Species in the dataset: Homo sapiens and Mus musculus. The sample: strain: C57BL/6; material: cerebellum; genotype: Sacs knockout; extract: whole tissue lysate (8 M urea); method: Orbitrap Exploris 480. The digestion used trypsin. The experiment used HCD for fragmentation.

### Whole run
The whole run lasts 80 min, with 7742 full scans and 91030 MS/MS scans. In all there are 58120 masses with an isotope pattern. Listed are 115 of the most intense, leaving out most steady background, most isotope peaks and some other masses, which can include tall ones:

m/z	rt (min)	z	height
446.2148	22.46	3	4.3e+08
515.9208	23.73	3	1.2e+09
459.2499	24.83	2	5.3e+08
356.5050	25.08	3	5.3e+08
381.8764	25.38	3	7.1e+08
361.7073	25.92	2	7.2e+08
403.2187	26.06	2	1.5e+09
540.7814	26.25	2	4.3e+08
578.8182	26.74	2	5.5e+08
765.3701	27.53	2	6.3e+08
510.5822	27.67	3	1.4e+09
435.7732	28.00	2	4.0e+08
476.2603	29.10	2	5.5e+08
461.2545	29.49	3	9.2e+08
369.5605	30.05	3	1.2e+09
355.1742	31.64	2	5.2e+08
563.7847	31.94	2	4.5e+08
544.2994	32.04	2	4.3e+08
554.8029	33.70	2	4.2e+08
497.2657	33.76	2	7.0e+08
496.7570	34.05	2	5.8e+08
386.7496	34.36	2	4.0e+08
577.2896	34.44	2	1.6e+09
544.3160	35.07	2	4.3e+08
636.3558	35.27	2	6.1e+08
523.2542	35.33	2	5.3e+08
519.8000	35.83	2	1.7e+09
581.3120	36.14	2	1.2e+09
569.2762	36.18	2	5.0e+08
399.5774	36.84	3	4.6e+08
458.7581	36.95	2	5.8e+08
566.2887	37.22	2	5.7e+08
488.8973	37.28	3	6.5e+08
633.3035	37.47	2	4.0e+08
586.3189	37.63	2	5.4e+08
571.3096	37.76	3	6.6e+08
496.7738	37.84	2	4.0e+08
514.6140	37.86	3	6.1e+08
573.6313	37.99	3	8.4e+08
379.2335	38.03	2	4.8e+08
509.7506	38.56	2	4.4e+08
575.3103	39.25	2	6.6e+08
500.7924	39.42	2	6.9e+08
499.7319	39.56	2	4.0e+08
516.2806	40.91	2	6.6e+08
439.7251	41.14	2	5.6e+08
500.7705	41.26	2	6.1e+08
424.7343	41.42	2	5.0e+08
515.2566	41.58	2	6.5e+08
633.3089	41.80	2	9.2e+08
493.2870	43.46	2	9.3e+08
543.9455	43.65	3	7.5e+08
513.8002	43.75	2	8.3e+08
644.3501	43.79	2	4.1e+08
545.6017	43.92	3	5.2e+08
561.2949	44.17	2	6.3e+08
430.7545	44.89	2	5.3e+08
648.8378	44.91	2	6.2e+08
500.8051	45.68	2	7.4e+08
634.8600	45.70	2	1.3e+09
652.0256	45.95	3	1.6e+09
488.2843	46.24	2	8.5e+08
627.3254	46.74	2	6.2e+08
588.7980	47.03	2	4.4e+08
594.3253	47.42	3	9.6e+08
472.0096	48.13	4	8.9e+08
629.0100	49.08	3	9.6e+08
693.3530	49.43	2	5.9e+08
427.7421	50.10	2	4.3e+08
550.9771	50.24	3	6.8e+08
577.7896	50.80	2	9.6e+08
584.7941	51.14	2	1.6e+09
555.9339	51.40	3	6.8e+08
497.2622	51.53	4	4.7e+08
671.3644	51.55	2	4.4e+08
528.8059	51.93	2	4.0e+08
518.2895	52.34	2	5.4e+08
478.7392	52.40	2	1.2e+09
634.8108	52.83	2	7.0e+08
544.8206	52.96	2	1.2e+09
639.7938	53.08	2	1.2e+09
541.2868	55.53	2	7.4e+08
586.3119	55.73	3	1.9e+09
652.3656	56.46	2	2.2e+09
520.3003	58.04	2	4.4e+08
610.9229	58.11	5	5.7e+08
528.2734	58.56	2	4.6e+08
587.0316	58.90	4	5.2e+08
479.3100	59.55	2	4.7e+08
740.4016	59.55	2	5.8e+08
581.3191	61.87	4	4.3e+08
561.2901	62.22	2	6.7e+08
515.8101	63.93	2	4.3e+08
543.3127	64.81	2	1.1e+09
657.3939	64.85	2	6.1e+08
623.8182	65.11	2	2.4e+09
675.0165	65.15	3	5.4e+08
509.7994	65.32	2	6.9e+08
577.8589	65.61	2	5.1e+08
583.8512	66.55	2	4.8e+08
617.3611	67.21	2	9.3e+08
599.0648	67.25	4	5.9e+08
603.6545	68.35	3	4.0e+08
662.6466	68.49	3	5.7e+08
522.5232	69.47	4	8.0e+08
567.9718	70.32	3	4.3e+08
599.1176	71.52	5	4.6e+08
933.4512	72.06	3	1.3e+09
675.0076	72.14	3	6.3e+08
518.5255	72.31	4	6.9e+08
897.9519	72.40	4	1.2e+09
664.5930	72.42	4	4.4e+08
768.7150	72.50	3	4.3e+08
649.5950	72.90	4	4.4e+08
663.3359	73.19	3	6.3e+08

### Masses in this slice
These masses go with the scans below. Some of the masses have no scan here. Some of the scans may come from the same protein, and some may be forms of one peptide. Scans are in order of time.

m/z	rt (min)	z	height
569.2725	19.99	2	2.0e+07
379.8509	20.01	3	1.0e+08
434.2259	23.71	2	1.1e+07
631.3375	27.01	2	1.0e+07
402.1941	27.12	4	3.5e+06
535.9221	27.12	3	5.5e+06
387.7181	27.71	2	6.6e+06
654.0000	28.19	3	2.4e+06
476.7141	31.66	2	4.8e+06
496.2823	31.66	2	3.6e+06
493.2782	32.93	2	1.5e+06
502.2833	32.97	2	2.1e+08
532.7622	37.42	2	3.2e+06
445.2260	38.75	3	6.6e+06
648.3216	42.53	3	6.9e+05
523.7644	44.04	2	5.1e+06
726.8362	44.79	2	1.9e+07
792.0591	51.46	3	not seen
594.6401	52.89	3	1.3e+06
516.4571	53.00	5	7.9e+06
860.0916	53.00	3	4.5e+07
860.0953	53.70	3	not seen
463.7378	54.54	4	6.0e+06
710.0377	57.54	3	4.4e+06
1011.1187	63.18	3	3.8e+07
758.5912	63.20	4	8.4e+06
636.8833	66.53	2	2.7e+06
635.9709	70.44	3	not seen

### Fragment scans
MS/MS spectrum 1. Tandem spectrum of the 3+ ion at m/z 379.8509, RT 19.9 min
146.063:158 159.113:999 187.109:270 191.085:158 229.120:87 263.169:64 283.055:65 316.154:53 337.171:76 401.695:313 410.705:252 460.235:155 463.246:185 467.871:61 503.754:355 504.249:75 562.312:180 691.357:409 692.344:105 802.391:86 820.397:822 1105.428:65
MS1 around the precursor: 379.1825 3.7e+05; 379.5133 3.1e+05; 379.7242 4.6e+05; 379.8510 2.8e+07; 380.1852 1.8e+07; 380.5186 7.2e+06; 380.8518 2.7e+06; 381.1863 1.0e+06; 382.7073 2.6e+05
Peptide call: MSVEEVC(cam)RK 99%
Protein: Sodium/potassium-transporting ATPase subunit alpha-3 (Atp1a3, Q6PIC6)
Peak labels: 463.246 y3+ +C(cam)RK, 562.312 y4+ +V, 691.357 y5+ +E, 820.397 y6+ +E, 410.705 y6++, 460.235 y7++ +V, 503.754 y8++ +S, 337.171 y5-H2O++, 802.391 y6-H2O+, 401.695 y6-H2O++, 191.085 a2+, 159.113 int SV-CO, 187.109 int SV, 229.120 int VE

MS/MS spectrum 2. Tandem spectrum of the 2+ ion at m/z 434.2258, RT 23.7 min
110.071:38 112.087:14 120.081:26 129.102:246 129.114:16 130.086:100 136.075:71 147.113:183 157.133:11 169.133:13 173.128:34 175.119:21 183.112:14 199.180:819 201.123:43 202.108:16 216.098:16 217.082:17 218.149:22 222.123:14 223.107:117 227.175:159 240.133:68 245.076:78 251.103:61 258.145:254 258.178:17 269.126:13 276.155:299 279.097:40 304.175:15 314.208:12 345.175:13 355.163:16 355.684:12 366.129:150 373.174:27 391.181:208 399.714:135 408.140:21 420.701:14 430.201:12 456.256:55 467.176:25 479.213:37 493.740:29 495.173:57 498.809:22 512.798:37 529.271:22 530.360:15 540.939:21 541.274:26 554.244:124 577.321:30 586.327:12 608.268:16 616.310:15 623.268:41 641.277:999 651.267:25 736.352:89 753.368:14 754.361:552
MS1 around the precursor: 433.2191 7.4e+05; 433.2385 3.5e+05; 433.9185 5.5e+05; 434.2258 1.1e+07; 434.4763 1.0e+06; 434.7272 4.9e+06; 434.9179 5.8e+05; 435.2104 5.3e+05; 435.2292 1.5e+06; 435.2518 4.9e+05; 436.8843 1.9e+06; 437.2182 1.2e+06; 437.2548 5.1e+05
Peptide call: ILSYDEK 99%
Protein: A-type potassium channel modulatory protein DPP6 (Dpp6, Q9Z218)
Peak labels: 147.113 y1+ +K, 276.155 y2+ +E, 391.181 y3+ +D, 554.244 y4+ +Y, 641.277 y5+ +S, 754.361 y6+ +L, 227.175 b2+ +IL, 314.208 b3+ +S, 129.102 y1-H2O+, 130.086 y1-NH3+, 258.145 y2-H2O+, 373.174 y3-H2O+, 623.268 y5-H2O+, 736.352 y6-H2O+, 199.180 a2+, 173.128 int LS-CO, 183.112 int LS-H2O, 201.123 int LS, 217.082 int DE-CO, 223.107 int SY-CO, 245.076 int DE, 251.103 int SY, 279.097 int YD, 366.129 int SYD, 408.140 int YDE, 479.213 int LSYD, 495.173 int SYDE, 136.075 imm Y

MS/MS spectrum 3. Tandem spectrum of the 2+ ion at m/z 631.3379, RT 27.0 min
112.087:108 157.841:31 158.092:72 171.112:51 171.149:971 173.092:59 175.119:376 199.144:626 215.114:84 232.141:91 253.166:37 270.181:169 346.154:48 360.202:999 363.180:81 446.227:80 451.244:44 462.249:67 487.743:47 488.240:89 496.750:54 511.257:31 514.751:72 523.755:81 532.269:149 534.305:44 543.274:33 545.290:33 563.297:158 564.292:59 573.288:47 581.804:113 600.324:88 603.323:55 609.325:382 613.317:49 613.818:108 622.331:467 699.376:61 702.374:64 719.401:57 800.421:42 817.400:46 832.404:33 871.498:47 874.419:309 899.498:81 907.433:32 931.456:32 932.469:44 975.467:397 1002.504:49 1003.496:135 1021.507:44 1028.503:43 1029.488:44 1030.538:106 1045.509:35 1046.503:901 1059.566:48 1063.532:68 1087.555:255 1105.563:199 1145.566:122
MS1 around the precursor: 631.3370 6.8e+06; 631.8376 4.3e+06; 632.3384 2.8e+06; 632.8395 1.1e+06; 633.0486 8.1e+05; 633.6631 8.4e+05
Peptide call: VVATGDRTVMGR 99%
Protein: Sodium/potassium-transporting ATPase subunit alpha-3 (Atp1a3, Q6PIC6)
Peak labels: 175.119 y1+ +R, 232.141 y2+ +G, 363.180 y3+ +M, 462.249 y4+ +V, 563.297 y5+ +T, 719.401 y6+ +R, 360.202 y6++, 446.227 y8++ +GD, 496.750 y9++ +T, 1063.532 y10+ +A, 532.269 y10++, 581.804 y11++ +V, 199.144 b2+ +VV, 270.181 b3+ +A, 543.274 b6+ +TGD, 699.376 b7+ +R, 800.421 b8+ +T, 899.498 b9+ +V, 1030.538 b10+ +M, 1087.555 b11+ +G, 158.092 y1-NH3+, 215.114 y2-NH3+, 346.154 y3-NH3+, 545.290 y5-H2O+, 702.374 y6-NH3+, 817.400 y7-NH3+, 874.419 y8-NH3+, 975.467 y9-NH3+, 487.743 y9-H2O++, 488.240 y9-NH3++, 1046.503 y10-NH3+, 523.755 y10-NH3++, 1145.566 y11-NH3+, 573.288 y11-NH3++, 171.149 a2+, 871.498 a9+, 1059.566 a11+, 622.331 p-H2O++, 171.112 int VA, 173.092 int AT, 112.087 imm R-NH3

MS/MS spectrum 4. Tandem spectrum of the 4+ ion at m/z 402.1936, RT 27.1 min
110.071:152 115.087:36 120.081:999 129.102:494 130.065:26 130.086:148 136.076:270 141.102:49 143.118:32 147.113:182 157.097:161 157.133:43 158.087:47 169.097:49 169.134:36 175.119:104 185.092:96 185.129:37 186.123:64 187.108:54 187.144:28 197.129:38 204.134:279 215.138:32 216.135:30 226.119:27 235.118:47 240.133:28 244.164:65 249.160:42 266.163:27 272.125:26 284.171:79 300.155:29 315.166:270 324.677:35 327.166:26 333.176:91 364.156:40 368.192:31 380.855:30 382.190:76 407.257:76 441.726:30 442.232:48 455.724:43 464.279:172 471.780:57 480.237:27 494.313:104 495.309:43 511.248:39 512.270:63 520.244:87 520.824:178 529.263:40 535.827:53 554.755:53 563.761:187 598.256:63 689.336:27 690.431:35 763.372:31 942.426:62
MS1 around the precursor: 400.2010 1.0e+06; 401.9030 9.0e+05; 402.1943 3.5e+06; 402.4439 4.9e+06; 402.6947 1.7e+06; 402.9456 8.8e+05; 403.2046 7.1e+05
Peptide call: SPSKEPHFTDFEGK 99%
Protein: Sodium-coupled neutral amino acid transporter 3 (Slc38a3, Q9DCP2)
Peak labels: 147.113 y1+ +K, 204.134 y2+ +G, 333.176 y3+ +E, 185.092 b2+ +SP, 272.125 b3+ +S, 529.263 b5+ +KE, 763.372 b7+ +PH, 382.190 b7++, 455.724 b8++ +F, 563.761 b10++ +TD, 129.102 y1-H2O+, 130.086 y1-NH3+, 186.123 y2-H2O+, 187.108 y2-NH3+, 315.166 y3-H2O+, 158.087 y3-H2O++, 511.248 b5-H2O+, 554.755 b10-H2O++, 157.097 a2+, 216.135 int SK, 235.118 int PH, 442.232 int PSKE, 110.071 imm H, 120.081 imm F

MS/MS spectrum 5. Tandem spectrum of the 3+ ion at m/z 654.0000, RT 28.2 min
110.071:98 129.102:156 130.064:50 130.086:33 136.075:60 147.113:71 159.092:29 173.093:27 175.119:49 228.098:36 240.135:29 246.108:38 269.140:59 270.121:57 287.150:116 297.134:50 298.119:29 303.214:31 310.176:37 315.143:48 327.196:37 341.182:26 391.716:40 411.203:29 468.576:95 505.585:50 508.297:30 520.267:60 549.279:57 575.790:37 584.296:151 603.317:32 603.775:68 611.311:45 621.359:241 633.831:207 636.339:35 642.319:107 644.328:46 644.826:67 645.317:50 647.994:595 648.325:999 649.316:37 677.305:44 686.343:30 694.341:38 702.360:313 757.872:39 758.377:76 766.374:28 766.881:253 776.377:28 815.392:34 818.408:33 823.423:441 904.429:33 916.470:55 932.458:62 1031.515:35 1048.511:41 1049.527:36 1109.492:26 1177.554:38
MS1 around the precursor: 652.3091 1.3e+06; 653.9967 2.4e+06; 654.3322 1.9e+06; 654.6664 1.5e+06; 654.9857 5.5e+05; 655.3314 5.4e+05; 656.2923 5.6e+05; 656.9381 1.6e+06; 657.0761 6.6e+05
Peptide call: QWLEHVQQEEQPRPR 99%
Protein: Intersectin-1 (Itsn1, Q9Z0R4)
Peak labels: 175.119 y1+ +R, 327.196 y5++, 391.716 y6++ +E, 520.267 y8++ +QE, 584.296 y9++ +Q, 633.831 y10++ +V, 702.360 y11++ +H, 766.881 y12++ +E, 823.423 y13++ +L, 916.470 y14++ +W, 611.311 y14+++, 315.143 b2+ +QW, 508.297 y4-NH3+, 757.872 y12-H2O++, 297.134 b2-H2O+, 298.119 b2-NH3+, 411.203 b3-NH3+, 677.305 b5-NH3+, 776.377 b6-NH3+, 904.429 b7-NH3+, 287.150 a2+, 647.994 p-H2O+++, 648.325 p-NH3+++, 110.071 imm H, 159.092 imm W

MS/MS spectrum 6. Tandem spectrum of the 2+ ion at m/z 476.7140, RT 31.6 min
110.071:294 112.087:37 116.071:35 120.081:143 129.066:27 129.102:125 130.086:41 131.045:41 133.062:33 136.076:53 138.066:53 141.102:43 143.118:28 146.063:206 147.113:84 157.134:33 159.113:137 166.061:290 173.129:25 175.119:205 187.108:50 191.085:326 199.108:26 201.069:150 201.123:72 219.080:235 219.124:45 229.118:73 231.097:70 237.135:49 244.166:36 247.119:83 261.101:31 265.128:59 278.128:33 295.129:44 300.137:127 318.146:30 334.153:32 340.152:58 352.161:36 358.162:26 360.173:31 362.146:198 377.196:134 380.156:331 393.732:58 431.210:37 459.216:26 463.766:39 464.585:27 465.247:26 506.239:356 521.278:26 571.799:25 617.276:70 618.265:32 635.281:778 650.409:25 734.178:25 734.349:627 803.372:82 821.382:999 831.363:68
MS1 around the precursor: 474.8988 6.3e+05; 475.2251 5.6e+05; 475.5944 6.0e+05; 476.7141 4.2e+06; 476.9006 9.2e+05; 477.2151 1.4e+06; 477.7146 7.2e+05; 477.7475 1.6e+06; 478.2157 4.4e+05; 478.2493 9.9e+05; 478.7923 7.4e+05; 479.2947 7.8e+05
Compared with scan 1, the neutral mass is about 185.12 Da lighter. Shifted by that mass: that scan's y3+ to 278.128 (y2+ here), y4+ to 377.196 (y3+ here), y5+ to 506.239 (y4+ here), y6+ to 635.281 (y5+ here).
Peptide call: MSVEEVCR 99%
Protein: Sodium/potassium-transporting ATPase subunit alpha-3 (Atp1a3, Q6PIC6)
Peak labels: 175.119 y1+ +R, 278.128 y2+ +C, 377.196 y3+ +V, 506.239 y4+ +E, 635.281 y5+ +E, 734.349 y6+ +V, 821.382 y7+ +S, 219.080 b2+ +MS, 318.146 b3+ +V, 261.101 y2-NH3+, 360.173 y3-NH3+, 617.276 y5-H2O+, 803.372 y7-H2O+, 201.069 b2-H2O+, 300.137 b3-H2O+, 191.085 a2+, 159.113 int SV-CO, 187.108 int SV, 201.123 int VE-CO, 229.118 int VE, 340.152 int VEE-H2O, 358.162 int VEE, 112.087 imm R-NH3

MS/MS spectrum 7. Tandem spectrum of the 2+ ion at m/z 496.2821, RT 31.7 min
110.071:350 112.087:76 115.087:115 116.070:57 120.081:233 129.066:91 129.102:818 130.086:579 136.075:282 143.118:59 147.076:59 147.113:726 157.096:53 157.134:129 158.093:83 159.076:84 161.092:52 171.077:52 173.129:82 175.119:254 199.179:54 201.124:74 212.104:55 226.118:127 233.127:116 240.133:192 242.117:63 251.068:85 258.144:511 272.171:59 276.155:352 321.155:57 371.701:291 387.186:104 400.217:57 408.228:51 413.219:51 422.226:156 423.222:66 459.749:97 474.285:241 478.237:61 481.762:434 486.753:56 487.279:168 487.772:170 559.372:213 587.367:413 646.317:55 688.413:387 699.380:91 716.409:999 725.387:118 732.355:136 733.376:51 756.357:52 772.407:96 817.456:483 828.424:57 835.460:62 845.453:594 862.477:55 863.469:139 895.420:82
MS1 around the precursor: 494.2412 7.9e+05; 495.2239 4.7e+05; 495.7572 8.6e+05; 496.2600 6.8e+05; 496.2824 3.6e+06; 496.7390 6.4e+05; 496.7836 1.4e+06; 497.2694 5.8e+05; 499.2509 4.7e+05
Peptide call: RLGFLEEK 99%
Protein: A-type potassium channel modulatory protein DPP6 (Dpp6, Q9Z218)
Peak labels: 147.113 y1+ +K, 276.155 y2+ +E, 835.460 y7+, 474.285 b4+, 587.367 b5+ +L, 716.409 b6+ +E, 845.453 b7+ +E, 129.102 y1-H2O+, 130.086 y1-NH3+, 258.144 y2-H2O+, 387.186 y3-H2O+, 699.380 b6-NH3+, 828.424 b7-NH3+, 559.372 a5+, 688.413 a6+, 817.456 a7+, 487.279 p-H2O++, 487.772 p-NH3++, 112.087 imm R-NH3, 120.081 imm F

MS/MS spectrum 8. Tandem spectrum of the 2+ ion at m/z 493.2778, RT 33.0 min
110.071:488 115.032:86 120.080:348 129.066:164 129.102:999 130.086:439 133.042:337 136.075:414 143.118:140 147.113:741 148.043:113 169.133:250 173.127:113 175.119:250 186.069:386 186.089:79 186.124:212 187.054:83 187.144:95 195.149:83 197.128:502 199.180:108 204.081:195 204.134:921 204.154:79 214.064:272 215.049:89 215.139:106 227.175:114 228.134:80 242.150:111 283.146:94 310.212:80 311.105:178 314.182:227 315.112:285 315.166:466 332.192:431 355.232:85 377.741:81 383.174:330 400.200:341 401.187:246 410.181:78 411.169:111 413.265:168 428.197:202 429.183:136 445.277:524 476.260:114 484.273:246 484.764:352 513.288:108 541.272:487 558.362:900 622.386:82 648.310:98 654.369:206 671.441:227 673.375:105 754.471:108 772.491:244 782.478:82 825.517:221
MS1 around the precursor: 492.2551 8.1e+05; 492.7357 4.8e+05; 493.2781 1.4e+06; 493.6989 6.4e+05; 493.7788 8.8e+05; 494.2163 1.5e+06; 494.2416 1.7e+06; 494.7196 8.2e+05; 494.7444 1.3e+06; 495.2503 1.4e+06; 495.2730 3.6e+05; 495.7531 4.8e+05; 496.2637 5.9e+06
Peptide call: no reliable match

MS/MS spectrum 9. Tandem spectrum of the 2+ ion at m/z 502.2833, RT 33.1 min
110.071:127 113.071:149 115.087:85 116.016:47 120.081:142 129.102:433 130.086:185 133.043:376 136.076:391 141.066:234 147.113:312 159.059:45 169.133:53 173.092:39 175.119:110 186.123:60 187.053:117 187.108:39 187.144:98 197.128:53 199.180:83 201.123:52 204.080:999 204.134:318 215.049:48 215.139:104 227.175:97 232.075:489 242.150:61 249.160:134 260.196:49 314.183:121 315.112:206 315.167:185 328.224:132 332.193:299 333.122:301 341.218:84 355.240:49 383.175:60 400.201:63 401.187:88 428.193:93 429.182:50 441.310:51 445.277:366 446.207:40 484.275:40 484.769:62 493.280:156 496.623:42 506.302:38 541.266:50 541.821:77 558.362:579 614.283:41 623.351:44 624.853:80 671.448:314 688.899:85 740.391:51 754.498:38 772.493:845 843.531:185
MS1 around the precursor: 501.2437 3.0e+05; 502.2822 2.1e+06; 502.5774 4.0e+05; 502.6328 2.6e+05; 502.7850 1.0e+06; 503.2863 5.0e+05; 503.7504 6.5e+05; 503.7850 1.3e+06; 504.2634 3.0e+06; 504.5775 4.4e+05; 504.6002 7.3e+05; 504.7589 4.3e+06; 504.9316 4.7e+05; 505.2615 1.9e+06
Peptide call: C(cam)ATILLQGK 99%
Protein: Sodium/potassium-transporting ATPase subunit alpha-3 (Atp1a3, Q6PIC6)
Peak labels: 147.113 y1+ +K, 204.134 y2+ +G, 332.193 y3+ +Q, 445.277 y4+ +L, 558.362 y5+ +L, 671.448 y6+ +I, 772.493 y7+ +T, 843.531 y8+ +A, 232.075 b2+ +C(cam)A, 333.122 b3+ +T, 446.207 b4+ +I, 129.102 y1-H2O+, 130.086 y1-NH3+, 186.123 y2-H2O+, 187.108 y2-NH3+, 314.183 y3-H2O+, 315.167 y3-NH3+, 315.112 b3-H2O+, 428.193 b4-H2O+, 133.043 a1+, 204.080 a2+, 493.280 p-H2O++, 173.092 int AT, 187.144 int TI-CO, 197.128 int TI-H2O, 199.180 int IL-CO, 215.139 int TI, 227.175 int IL, 242.150 int LQ, 328.224 int TIL, 441.310 int TILL

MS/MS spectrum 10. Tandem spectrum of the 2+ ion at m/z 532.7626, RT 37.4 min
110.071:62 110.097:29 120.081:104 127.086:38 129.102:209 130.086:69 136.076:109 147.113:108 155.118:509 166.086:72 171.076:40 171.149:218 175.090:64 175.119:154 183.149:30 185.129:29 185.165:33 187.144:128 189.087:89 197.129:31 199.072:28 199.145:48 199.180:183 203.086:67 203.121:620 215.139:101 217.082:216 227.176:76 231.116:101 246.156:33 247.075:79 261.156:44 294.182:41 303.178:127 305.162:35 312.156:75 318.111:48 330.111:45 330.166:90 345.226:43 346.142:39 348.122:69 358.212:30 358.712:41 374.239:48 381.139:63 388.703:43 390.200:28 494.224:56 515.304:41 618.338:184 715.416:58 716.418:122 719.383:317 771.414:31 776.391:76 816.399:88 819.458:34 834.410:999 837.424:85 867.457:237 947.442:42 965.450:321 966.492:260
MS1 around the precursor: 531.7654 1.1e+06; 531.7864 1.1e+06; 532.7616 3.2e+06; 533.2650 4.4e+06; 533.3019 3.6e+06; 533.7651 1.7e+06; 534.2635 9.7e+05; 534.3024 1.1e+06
Peptide call: VMDTSWVAR 99%
Protein: Rho GTPase-activating protein 44 (Arhgap44, Q5SSM3)
Peak labels: 175.119 y1+ +R, 246.156 y2+ +A, 345.226 y3+ +V, 618.338 y5+ +SW, 719.383 y6+ +T, 834.410 y7+ +D, 965.450 y8+ +M, 231.116 b2+ +VM, 346.142 b3+ +D, 816.399 y7-H2O+, 947.442 y8-H2O+, 203.121 a2+, 330.111 int MDT-H2O, 348.122 int MDT

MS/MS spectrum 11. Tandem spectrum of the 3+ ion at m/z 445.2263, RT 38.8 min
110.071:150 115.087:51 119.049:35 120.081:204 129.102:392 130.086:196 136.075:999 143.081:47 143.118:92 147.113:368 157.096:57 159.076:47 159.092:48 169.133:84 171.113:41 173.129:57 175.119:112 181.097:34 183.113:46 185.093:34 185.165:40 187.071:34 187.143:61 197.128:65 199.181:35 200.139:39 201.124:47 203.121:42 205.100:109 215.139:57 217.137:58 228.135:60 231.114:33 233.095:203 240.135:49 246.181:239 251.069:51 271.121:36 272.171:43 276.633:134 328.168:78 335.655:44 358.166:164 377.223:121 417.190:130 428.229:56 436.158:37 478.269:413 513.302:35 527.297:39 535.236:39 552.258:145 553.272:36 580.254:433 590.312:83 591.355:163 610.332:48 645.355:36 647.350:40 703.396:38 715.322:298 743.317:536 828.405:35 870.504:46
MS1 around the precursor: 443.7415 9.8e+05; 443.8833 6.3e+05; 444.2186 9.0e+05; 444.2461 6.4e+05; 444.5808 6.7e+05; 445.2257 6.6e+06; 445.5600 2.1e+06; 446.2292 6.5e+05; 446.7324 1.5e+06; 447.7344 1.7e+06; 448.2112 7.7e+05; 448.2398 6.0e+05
Peptide call: MREYYITMVK 99%
Protein: A-type potassium channel modulatory protein DPP6 (Dpp6, Q9Z218)
Peak labels: 147.113 y1+ +K, 246.181 y2+ +V, 377.223 y3+ +M, 478.269 y4+ +T, 591.355 y5+ +I, 417.190 b3+ +MRE, 580.254 b4+ +Y, 743.317 b5+ +Y, 129.102 y1-H2O+, 130.086 y1-NH3+, 271.121 b2-NH3+, 552.258 a4+, 715.322 a5+, 187.143 int IT-CO, 197.128 int IT-H2O, 203.121 int MV-CO, 205.100 int TM-CO, 215.139 int IT, 231.114 int MV, 233.095 int TM, 136.075 imm Y

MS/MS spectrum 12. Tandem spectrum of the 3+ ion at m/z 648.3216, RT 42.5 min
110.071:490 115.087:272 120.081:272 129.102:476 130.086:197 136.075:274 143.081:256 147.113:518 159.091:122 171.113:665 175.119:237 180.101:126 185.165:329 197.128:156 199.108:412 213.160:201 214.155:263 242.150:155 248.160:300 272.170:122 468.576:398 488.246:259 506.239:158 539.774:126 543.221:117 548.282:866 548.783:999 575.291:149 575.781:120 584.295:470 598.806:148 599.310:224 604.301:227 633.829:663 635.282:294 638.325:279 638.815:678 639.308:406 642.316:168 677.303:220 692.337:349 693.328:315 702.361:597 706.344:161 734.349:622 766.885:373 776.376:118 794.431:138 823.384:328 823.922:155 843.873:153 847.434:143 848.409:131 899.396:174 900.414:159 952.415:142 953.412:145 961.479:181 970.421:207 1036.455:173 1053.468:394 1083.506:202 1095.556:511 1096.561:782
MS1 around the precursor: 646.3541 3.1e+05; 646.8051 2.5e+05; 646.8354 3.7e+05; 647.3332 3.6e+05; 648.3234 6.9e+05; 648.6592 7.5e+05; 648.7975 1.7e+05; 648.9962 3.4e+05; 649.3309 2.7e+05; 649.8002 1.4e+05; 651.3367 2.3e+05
Against scan 5, this peptide measures about 17.04 Da lighter. Shared peaks include scan 5's y1+, y9++, y10++, y11++ and y12++.
Peptide call: (pyro)-QWLEHVQQEEQPRPR 90%
Protein: Intersectin-1 (Itsn1, Q9Z0R4)
Peak labels: 175.119 y1+ +R, 272.170 y2+ +P, 584.295 y9++, 633.829 y10++ +V, 702.361 y11++ +H, 766.885 y12++ +E, 677.303 b5+, 776.376 b6+ +V, 575.291 y9-H2O++, 575.781 y9-NH3++, 642.316 p-H2O+++, 110.071 imm H, 159.091 imm W

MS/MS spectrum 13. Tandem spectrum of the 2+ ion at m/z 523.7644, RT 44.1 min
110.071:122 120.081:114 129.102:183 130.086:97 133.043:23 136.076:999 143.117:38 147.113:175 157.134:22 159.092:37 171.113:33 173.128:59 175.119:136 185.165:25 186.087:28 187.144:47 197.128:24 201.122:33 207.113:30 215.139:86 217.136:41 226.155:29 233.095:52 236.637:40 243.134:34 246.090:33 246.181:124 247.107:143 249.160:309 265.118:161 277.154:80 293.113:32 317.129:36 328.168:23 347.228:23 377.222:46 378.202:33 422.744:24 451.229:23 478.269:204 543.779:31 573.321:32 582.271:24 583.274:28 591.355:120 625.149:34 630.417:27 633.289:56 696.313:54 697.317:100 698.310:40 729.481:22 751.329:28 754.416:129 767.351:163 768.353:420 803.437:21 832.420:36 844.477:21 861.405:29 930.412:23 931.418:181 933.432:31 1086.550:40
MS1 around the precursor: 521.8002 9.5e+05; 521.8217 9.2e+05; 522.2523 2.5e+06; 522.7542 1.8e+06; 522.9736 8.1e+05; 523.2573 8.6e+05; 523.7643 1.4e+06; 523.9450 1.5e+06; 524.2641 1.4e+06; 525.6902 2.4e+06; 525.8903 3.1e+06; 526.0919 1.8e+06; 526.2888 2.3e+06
Against scan 11, the neutral mass is about 287.14 Da lighter. Recurring here: scan 11's y1+, y2+, y3+, y4+ and y5+. Moved by the same mass: scan 11's b4+ to 293.113 (b2+ here).
Peptide call: EYYITMVK 99%
Protein: A-type potassium channel modulatory protein DPP6 (Dpp6, Q9Z218) (or a close relative)
Peak labels: 147.113 y1+ +K, 246.181 y2+ +V, 377.222 y3+ +M, 478.269 y4+ +T, 591.355 y5+ +I, 754.416 y6+ +Y, 293.113 b2+ +EY, 129.102 y1-H2O+, 130.086 y1-NH3+, 265.118 a2+, 378.202 int YIT, 136.076 imm Y
Probable second peptide in the scan: LYANMFER, 2+, precursor 522.25. Ions: 175.119 y1+, 277.154 b2+, 451.229 y3+, 582.271 y4+, 696.313 y5+, 767.351 y6+, 930.412 y7+

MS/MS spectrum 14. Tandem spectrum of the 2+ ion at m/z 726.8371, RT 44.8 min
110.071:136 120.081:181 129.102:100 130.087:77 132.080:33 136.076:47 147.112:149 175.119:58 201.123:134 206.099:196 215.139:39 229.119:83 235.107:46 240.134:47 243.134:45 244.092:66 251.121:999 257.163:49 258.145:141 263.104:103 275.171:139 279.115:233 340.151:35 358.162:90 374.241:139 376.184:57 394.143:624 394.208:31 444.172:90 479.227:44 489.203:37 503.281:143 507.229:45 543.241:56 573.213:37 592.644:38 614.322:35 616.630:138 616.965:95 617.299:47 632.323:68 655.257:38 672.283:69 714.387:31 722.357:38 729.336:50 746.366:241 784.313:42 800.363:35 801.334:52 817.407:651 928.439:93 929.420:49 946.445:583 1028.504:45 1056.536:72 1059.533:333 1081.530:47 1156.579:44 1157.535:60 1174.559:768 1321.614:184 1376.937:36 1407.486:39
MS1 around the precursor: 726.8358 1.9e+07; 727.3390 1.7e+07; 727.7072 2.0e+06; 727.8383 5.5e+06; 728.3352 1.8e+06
Peptide call: MFDLEANEEVQK 99%
Protein: A-type potassium channel modulatory protein DPP6 (Dpp6, Q9Z218)
Peak labels: 147.112 y1+ +K, 275.171 y2+ +Q, 374.241 y3+ +V, 503.281 y4+ +E, 632.323 y5+ +E, 746.366 y6+ +N, 817.407 y7+ +A, 946.445 y8+ +E, 1059.533 y9+ +L, 1174.559 y10+ +D, 1321.614 y11+ +F, 279.115 b2+ +MF, 394.143 b3+ +D, 507.229 b4+ +L, 129.102 y1-H2O+, 130.087 y1-NH3+, 257.163 y2-H2O+, 258.145 y2-NH3+, 614.322 y5-H2O+, 729.336 y6-NH3+, 928.439 y8-H2O+, 929.420 y8-NH3+, 1157.535 y10-NH3+, 251.121 a2+, 201.123 int DL-CO, 215.139 int LE-CO, 229.119 int DL, 235.107 int FD-CO, 243.134 int LE, 244.092 int NE, 263.104 int FD, 340.151 int DLE-H2O, 358.162 int DLE, 376.184 int FDL, 444.172 int EANE, 120.081 imm F

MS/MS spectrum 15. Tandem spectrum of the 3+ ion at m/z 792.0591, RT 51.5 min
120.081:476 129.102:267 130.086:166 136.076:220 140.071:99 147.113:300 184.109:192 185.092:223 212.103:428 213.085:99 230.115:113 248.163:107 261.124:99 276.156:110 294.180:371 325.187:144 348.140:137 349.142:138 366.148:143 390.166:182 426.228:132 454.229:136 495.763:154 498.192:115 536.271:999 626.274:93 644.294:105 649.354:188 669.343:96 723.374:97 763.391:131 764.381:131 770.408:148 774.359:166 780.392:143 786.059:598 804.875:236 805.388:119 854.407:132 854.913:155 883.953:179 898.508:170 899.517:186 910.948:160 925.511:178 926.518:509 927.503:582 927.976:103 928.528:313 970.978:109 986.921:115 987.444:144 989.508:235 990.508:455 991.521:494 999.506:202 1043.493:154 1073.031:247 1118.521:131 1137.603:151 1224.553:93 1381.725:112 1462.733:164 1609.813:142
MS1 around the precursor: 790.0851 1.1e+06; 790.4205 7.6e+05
Peptide call: QTFGSSGADRQYLNTVIPYEK 90%
Protein: Fasciculation and elongation protein zeta-1 (Fez1, Q8K0X8)
Peak labels: 147.113 y1+ +K, 276.156 y2+ +E, 536.271 y4+ +PY, 649.354 y5+ +I, 325.187 y5++, 883.953 y15++, 970.978 y17++ +SS, 999.506 y18++ +G, 1073.031 y19++ +F, 230.115 b2+ +QT, 129.102 y1-H2O+, 130.086 y1-NH3+, 990.508 y18-H2O++, 212.103 b2-H2O+, 213.085 b2-NH3+, 804.875 b15-H2O++, 854.407 b16-H2O++, 854.913 b16-NH3++, 910.948 b17-H2O++, 786.059 p-H2O+++, 261.124 int PY, 390.166 int PYE, 120.081 imm F, 136.076 imm Y

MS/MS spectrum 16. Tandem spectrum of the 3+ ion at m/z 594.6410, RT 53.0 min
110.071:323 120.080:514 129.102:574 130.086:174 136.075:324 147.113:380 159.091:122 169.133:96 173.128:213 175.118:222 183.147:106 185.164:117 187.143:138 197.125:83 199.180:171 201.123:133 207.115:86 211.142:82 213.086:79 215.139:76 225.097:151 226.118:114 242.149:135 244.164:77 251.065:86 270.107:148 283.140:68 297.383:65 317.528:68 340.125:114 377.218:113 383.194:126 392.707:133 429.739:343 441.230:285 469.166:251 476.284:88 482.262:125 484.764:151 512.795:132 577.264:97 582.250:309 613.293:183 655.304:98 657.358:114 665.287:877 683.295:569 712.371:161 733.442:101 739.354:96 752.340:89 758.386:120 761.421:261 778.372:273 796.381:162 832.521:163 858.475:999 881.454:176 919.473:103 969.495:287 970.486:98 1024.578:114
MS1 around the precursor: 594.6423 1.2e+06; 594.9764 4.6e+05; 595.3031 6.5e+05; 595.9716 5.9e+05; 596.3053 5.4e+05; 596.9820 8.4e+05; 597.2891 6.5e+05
Peptide call: SHDEITIQPGDIVMVK 99%
Protein: a variant or close relative of Intersectin-1 (Itsn1, Q9Z0R4)
Peak labels: 147.113 y1+ +K, 377.218 y3+ +MV, 476.284 y4+ +V, 761.421 y7+ +GDI, 858.475 y8+ +P, 429.739 y8++, 225.097 b2+ +SH, 340.125 b3+ +D, 469.166 b4+ +E, 582.250 b5+ +I, 683.295 b6+ +T, 796.381 b7+ +I, 129.102 y1-H2O+, 130.086 y1-NH3+, 969.495 y9-NH3+, 484.764 y9-H2O++, 665.287 b6-H2O+, 778.372 b7-H2O+, 655.304 a6+, 187.143 int IT-CO, 215.139 int IT, 226.118 int QP, 242.149 int IQ, 270.107 int PGD, 283.140 int QPG, 383.194 int PGDI, 482.262 int PGDIV, 110.071 imm H

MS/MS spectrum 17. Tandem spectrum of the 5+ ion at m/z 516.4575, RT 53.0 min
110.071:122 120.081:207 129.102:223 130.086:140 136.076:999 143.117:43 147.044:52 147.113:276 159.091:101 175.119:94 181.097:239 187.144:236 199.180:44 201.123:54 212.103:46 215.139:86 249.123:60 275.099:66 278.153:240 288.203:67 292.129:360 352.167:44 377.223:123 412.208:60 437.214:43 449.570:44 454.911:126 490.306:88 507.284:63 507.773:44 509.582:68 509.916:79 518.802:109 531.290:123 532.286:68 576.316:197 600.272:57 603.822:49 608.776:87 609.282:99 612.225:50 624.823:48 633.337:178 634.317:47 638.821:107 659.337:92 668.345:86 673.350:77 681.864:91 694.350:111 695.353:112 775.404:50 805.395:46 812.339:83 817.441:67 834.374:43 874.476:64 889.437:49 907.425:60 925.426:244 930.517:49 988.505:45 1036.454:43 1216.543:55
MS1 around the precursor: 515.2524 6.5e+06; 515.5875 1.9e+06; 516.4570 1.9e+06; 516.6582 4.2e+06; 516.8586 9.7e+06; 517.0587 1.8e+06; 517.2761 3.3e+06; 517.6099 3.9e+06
Peptide call: YQLSIHETEDPNDNRYLLVMK 90%
Protein: Sodium/potassium-transporting ATPase subunit alpha-3 (Atp1a3, Q6PIC6)
Peak labels: 147.113 y1+ +K, 278.153 y2+ +M, 377.223 y3+ +V, 490.306 y4+ +L, 518.802 y8++, 576.316 y9++ +D, 633.337 y10++ +N, 681.864 y11++ +P, 454.911 y11+++, 292.129 b2+ +YQ, 1216.543 b10+, 608.776 b10++, 129.102 y1-H2O+, 130.086 y1-NH3+, 624.823 y10-NH3++, 673.350 y11-NH3++, 275.099 b2-NH3+, 201.123 int LS, 212.103 int PN, 110.071 imm H, 136.076 imm Y, 609.282 b10++ M+1

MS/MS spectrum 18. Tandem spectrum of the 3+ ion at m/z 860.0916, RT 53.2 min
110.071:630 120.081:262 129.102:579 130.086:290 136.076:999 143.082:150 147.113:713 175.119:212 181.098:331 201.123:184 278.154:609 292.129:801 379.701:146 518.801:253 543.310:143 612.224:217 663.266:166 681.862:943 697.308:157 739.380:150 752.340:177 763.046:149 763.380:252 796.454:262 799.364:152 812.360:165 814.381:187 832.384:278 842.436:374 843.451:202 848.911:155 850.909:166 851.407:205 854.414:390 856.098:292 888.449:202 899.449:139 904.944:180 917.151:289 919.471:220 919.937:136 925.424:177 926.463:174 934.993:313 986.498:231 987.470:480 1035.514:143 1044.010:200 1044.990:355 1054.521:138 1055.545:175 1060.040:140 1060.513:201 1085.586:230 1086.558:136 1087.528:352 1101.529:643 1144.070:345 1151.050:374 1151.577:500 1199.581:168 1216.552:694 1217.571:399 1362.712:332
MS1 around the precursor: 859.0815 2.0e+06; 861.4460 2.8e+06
The same neutral mass as scan 17, at another charge and at about the same time. Shared peaks include that scan's b2+, b10+, y1+, y2+, y8++ and y11++.
Peptide call: YQLSIHETEDPNDNRYLLVMK 99%
Protein: Sodium/potassium-transporting ATPase subunit alpha-3 (Atp1a3, Q6PIC6)
Peak labels: 147.113 y1+ +K, 278.154 y2+ +M, 518.801 y8++, 1362.712 y11+ +PND, 681.862 y11++, 739.380 y12++ +D, 854.414 y14++ +TE, 987.470 y16++ +HE, 1044.010 y17++ +I, 1087.528 y18++ +S, 1144.070 y19++ +L, 763.046 y19+++, 292.129 b2+ +YQ, 1101.529 b9+, 1216.552 b10+ +D, 1044.990 b17++, 1151.050 b19++ +LV, 129.102 y1-H2O+, 130.086 y1-NH3+, 1035.514 y17-NH3++, 1199.581 y20-NH3++, 201.123 int LS, 110.071 imm H, 136.076 imm Y, 763.380 y19+++ M+1

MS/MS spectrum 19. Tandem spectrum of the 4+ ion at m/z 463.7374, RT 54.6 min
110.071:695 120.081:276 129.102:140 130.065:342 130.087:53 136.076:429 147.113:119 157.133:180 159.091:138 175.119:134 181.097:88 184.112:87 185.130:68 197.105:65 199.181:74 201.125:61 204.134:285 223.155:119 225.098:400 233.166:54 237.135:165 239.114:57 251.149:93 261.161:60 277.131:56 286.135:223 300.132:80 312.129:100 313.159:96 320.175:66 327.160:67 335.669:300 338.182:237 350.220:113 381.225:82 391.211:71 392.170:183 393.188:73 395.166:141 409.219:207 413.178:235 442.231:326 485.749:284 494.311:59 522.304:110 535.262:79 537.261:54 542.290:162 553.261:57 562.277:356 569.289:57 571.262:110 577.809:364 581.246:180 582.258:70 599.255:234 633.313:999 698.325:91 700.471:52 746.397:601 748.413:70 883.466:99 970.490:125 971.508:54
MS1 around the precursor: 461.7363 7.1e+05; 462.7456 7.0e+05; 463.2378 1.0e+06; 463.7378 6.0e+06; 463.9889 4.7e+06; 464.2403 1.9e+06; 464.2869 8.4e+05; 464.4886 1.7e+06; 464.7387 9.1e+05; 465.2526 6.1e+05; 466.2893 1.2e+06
Peptide call: SSHTWVALSHIAGLCNR 99%
Protein: Sodium/potassium-transporting ATPase subunit alpha-3 (Atp1a3, Q6PIC6)
Peak labels: 175.119 y1+ +R, 392.170 y3+ +CN, 562.277 y5+ +GL, 633.313 y6+ +A, 746.397 y7+ +I, 442.231 y8++ +H, 970.490 y9+ +S, 485.749 y9++, 542.290 y10++ +L, 577.809 y11++ +A, 312.129 b3+ +SSH, 413.178 b4+ +T, 599.255 b5+ +W, 300.132 b5++, 698.325 b6+ +V, 395.166 b4-H2O+, 581.246 b5-H2O+, 571.262 a5+, 157.133 int AL-CO, 185.130 int AL, 197.105 int SH-CO, 201.125 int LS, 223.155 int HI-CO, 225.098 int SH, 239.114 int HT, 251.149 int HI, 338.182 int LSH, 409.219 int ALSH, 110.071 imm H, 159.091 imm W

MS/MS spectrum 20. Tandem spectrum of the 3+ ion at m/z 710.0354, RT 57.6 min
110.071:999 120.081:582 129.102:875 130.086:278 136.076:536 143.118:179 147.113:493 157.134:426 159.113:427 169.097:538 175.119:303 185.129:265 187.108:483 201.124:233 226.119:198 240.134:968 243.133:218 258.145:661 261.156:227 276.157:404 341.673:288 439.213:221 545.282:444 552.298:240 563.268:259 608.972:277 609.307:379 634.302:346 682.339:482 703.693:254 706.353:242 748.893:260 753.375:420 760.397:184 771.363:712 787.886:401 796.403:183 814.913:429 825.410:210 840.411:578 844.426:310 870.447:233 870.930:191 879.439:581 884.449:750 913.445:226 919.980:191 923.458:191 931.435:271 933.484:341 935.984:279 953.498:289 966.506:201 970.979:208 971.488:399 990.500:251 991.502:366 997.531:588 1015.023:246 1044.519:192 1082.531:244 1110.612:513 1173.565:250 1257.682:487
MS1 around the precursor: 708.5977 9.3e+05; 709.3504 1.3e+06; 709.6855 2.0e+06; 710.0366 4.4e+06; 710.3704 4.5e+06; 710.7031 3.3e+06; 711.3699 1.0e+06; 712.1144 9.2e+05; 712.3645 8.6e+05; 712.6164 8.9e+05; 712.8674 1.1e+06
Peptide call: VSALEDQQFLIIHATADEK 99%
Protein: A-type potassium channel modulatory protein DPP6 (Dpp6, Q9Z218)
Peak labels: 147.113 y1+ +K, 276.157 y2+ +E, 563.268 y5+ +TAD, 634.302 y6+ +A, 771.363 y7+ +H, 884.449 y8+ +I, 997.531 y9+ +I, 1110.612 y10+ +L, 1257.682 y11+ +F, 814.913 y14++ +DQQ, 879.439 y15++ +E, 935.984 y16++ +L, 971.488 y17++ +A, 1015.023 y18++ +S, 187.108 b2+ +VS, 258.145 b3+ +A, 991.502 b18++, 129.102 y1-H2O+, 130.086 y1-NH3+, 748.893 y13-NH3++, 870.930 y15-NH3++, 169.097 b2-H2O+, 240.134 b3-H2O+, 159.113 a2+, 157.134 int AL-CO, 185.129 int AL, 243.133 int LE, 110.071 imm H, 120.081 imm F

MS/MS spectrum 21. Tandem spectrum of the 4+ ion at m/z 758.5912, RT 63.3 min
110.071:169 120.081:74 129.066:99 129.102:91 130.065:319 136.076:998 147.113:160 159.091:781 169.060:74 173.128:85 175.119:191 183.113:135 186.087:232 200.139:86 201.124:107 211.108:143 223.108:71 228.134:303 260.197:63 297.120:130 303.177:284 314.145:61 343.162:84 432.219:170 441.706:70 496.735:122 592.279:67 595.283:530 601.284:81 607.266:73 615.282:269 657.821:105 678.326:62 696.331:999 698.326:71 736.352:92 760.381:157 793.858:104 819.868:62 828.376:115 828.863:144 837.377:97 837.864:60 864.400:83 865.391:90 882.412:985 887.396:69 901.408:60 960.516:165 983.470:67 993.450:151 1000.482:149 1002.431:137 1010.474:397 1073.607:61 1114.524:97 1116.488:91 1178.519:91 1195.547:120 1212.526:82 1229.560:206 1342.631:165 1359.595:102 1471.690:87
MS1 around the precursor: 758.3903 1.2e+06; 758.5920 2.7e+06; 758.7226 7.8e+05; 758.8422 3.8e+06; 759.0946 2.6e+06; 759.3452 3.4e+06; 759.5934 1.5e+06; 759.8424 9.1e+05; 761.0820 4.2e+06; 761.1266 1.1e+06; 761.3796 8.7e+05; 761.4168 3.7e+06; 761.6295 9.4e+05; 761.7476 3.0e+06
Peptide call: LNWDDRTVNDLEDSYGQQWTYEQR 99%
Protein: Sodium/potassium-transporting ATPase subunit alpha-3 (Atp1a3, Q6PIC6)
Peak labels: 175.119 y1+ +R, 303.177 y2+ +Q, 432.219 y3+ +E, 595.283 y4+ +Y, 696.331 y5+ +T, 882.412 y6+ +W, 441.706 y6++, 1010.474 y7+ +Q, 1195.547 y9+ +GQ, 1116.488 y18++, 228.134 b2+ +LN, 901.408 b7+, 1000.482 b8+ +V, 1114.524 b9+ +N, 1229.560 b10+ +D, 615.282 b10++, 1342.631 b11+ +L, 1471.690 b12+ +E, 736.352 b12++, 793.858 b13++ +D, 837.377 b14++ +S, 678.326 y5-H2O+, 864.400 y6-H2O+, 865.391 y6-NH3+, 993.450 y7-NH3+, 496.735 y7-H2O++, 1178.519 y9-NH3+, 211.108 b2-NH3+, 983.470 b8-NH3+, 1212.526 b10-NH3+, 828.376 b14-H2O++, 828.863 b14-NH3++, 1002.431 b17-H2O++, 200.139 a2+, 173.128 int TV-CO, 183.113 int TV-H2O, 186.087 int GQ, 201.124 int TV, 314.145 int GQQ, 343.162 int NDL, 136.076 imm Y, 159.091 imm W

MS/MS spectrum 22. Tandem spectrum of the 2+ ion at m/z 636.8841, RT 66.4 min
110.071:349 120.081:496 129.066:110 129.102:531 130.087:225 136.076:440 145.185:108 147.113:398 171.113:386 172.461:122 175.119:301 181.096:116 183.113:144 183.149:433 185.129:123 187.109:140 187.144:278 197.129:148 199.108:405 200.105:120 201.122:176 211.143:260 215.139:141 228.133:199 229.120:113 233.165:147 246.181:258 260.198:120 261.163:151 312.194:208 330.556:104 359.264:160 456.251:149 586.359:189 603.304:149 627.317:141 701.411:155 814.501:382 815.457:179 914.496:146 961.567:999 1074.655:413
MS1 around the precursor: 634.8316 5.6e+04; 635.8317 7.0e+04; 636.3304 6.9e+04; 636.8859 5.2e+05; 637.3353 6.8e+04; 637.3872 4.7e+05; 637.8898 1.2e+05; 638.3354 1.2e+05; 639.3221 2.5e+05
Peptide call: TPIFLNEVLVK 99%
Protein: Intersectin-1 (Itsn1, Q9Z0R4) (or a close relative)
Peak labels: 147.113 y1+ +K, 246.181 y2+ +V, 359.264 y3+ +L, 701.411 y6+ +NEV, 814.501 y7+ +L, 961.567 y8+ +F, 1074.655 y9+ +I, 586.359 y10++ +P, 199.108 b2+ +TP, 312.194 b3+ +I, 914.496 b8+, 129.102 y1-H2O+, 130.087 y1-NH3+, 181.096 b2-H2O+, 171.113 a2+, 183.149 int PI-CO, 201.122 int EV-CO, 211.143 int PI, 228.133 int LN, 229.120 int EV, 120.081 imm F

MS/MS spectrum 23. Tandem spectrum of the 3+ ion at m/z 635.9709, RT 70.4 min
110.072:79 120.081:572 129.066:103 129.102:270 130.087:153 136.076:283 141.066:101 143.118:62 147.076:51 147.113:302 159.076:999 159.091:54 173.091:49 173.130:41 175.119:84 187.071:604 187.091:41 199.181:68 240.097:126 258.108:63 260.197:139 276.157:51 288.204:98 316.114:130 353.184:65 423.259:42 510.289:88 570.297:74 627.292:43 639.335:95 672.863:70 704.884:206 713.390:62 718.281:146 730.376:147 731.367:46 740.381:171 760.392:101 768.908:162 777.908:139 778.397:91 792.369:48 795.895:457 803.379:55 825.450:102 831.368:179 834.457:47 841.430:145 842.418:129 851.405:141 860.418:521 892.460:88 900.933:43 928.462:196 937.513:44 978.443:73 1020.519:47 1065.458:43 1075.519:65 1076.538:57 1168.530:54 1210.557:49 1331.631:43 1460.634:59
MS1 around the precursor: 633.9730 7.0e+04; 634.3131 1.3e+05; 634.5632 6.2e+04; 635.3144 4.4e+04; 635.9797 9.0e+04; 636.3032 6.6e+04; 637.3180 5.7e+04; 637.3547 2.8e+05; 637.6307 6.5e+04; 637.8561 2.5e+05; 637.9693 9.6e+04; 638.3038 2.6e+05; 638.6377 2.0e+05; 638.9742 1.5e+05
Peptide call: DAEMDRIFSTTESYLK 90%
Protein: Nuclear cap-binding protein subunit 1 (Ncbp1, Q3UYV9)
Peak labels: 147.113 y1+ +K, 260.197 y2+ +L, 423.259 y3+ +Y, 510.289 y4+ +S, 639.335 y5+ +E, 740.381 y6+ +T, 841.430 y7+ +T, 928.462 y8+ +S, 1075.519 y9+ +F, 672.863 y11++ +RI, 730.376 y12++ +D, 795.895 y13++ +M, 860.418 y14++ +E, 187.071 b2+ +DA, 316.114 b3+ +E, 718.281 b6+ +MDR, 831.368 b7+ +I, 978.443 b8+ +F, 1065.458 b9+ +S, 129.102 y1-H2O+, 130.087 y1-NH3+, 851.405 y14-H2O++, 159.076 a2+, 120.081 imm F, 136.076 imm Y

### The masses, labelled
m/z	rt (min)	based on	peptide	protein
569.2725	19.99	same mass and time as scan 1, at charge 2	MSVEEVC(cam)RK	Atp1a3
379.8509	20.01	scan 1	MSVEEVC(cam)RK	Atp1a3
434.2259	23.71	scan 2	ILSYDEK	Dpp6
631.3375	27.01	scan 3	VVATGDRTVMGR	Atp1a3
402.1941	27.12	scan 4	SPSKEPHFTDFEGK	Slc38a3
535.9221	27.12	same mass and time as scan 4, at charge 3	SPSKEPHFTDFEGK	Slc38a3
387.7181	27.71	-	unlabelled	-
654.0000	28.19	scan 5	QWLEHVQQEEQPRPR	Itsn1
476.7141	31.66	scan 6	MSVEEVCR	Atp1a3
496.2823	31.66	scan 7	RLGFLEEK	Dpp6
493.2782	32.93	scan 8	unlabelled	-
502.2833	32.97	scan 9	C(cam)ATILLQGK	Atp1a3
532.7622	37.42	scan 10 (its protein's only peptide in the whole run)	VMDTSWVAR	Arhgap44 (rests on one peptide)
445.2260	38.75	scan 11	MREYYITMVK	Dpp6
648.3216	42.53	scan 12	(pyro)-QWLEHVQQEEQPRPR	Itsn1
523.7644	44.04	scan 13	EYYITMVK	Dpp6 (or a close relative)
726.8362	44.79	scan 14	MFDLEANEEVQK	Dpp6
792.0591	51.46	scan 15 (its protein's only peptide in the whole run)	QTFGSSGADRQYLNTVIPYEK	Fez1 (rests on one peptide)
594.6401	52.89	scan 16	SHDEITIQPGDIVMVK	a variant or close relative of Itsn1
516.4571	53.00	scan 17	YQLSIHETEDPNDNRYLLVMK	Atp1a3
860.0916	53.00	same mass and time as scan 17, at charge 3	YQLSIHETEDPNDNRYLLVMK	Atp1a3
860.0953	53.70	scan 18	YQLSIHETEDPNDNRYLLVMK	Atp1a3
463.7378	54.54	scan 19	SSHTWVALSHIAGLCNR	Atp1a3
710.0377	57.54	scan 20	VSALEDQQFLIIHATADEK	Dpp6
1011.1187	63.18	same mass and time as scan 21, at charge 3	LNWDDRTVNDLEDSYGQQWTYEQR	Atp1a3
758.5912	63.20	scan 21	LNWDDRTVNDLEDSYGQQWTYEQR	Atp1a3
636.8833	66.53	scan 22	TPIFLNEVLVK	Itsn1 (or a close relative)
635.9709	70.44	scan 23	DAEMDRIFSTTESYLK	Ncbp1

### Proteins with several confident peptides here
- Scans 1, 3, 6, 9, 17, 18, 19 and 21: 7 peptides of Sodium/potassium-transporting ATPase subunit alpha-3 (Atp1a3, Q6PIC6). These scans cover residues 36-44, 248-259, 404-420, 478-498, 508-516 and 878-901 of its 1013 residues.
- Scans 2, 7, 11, 13, 14 and 20: 6 peptides of A-type potassium channel modulatory protein DPP6 (Dpp6, Q9Z218). These scans cover residues 317-326, 429-435, 512-523, 618-625 and 715-733 of its 804 residues. 1 of the peptides could also come from a close relative.
- Scans 5, 12, 16 and 22: 3 peptides of Intersectin-1 (Itsn1, Q9Z0R4) or of its close relatives.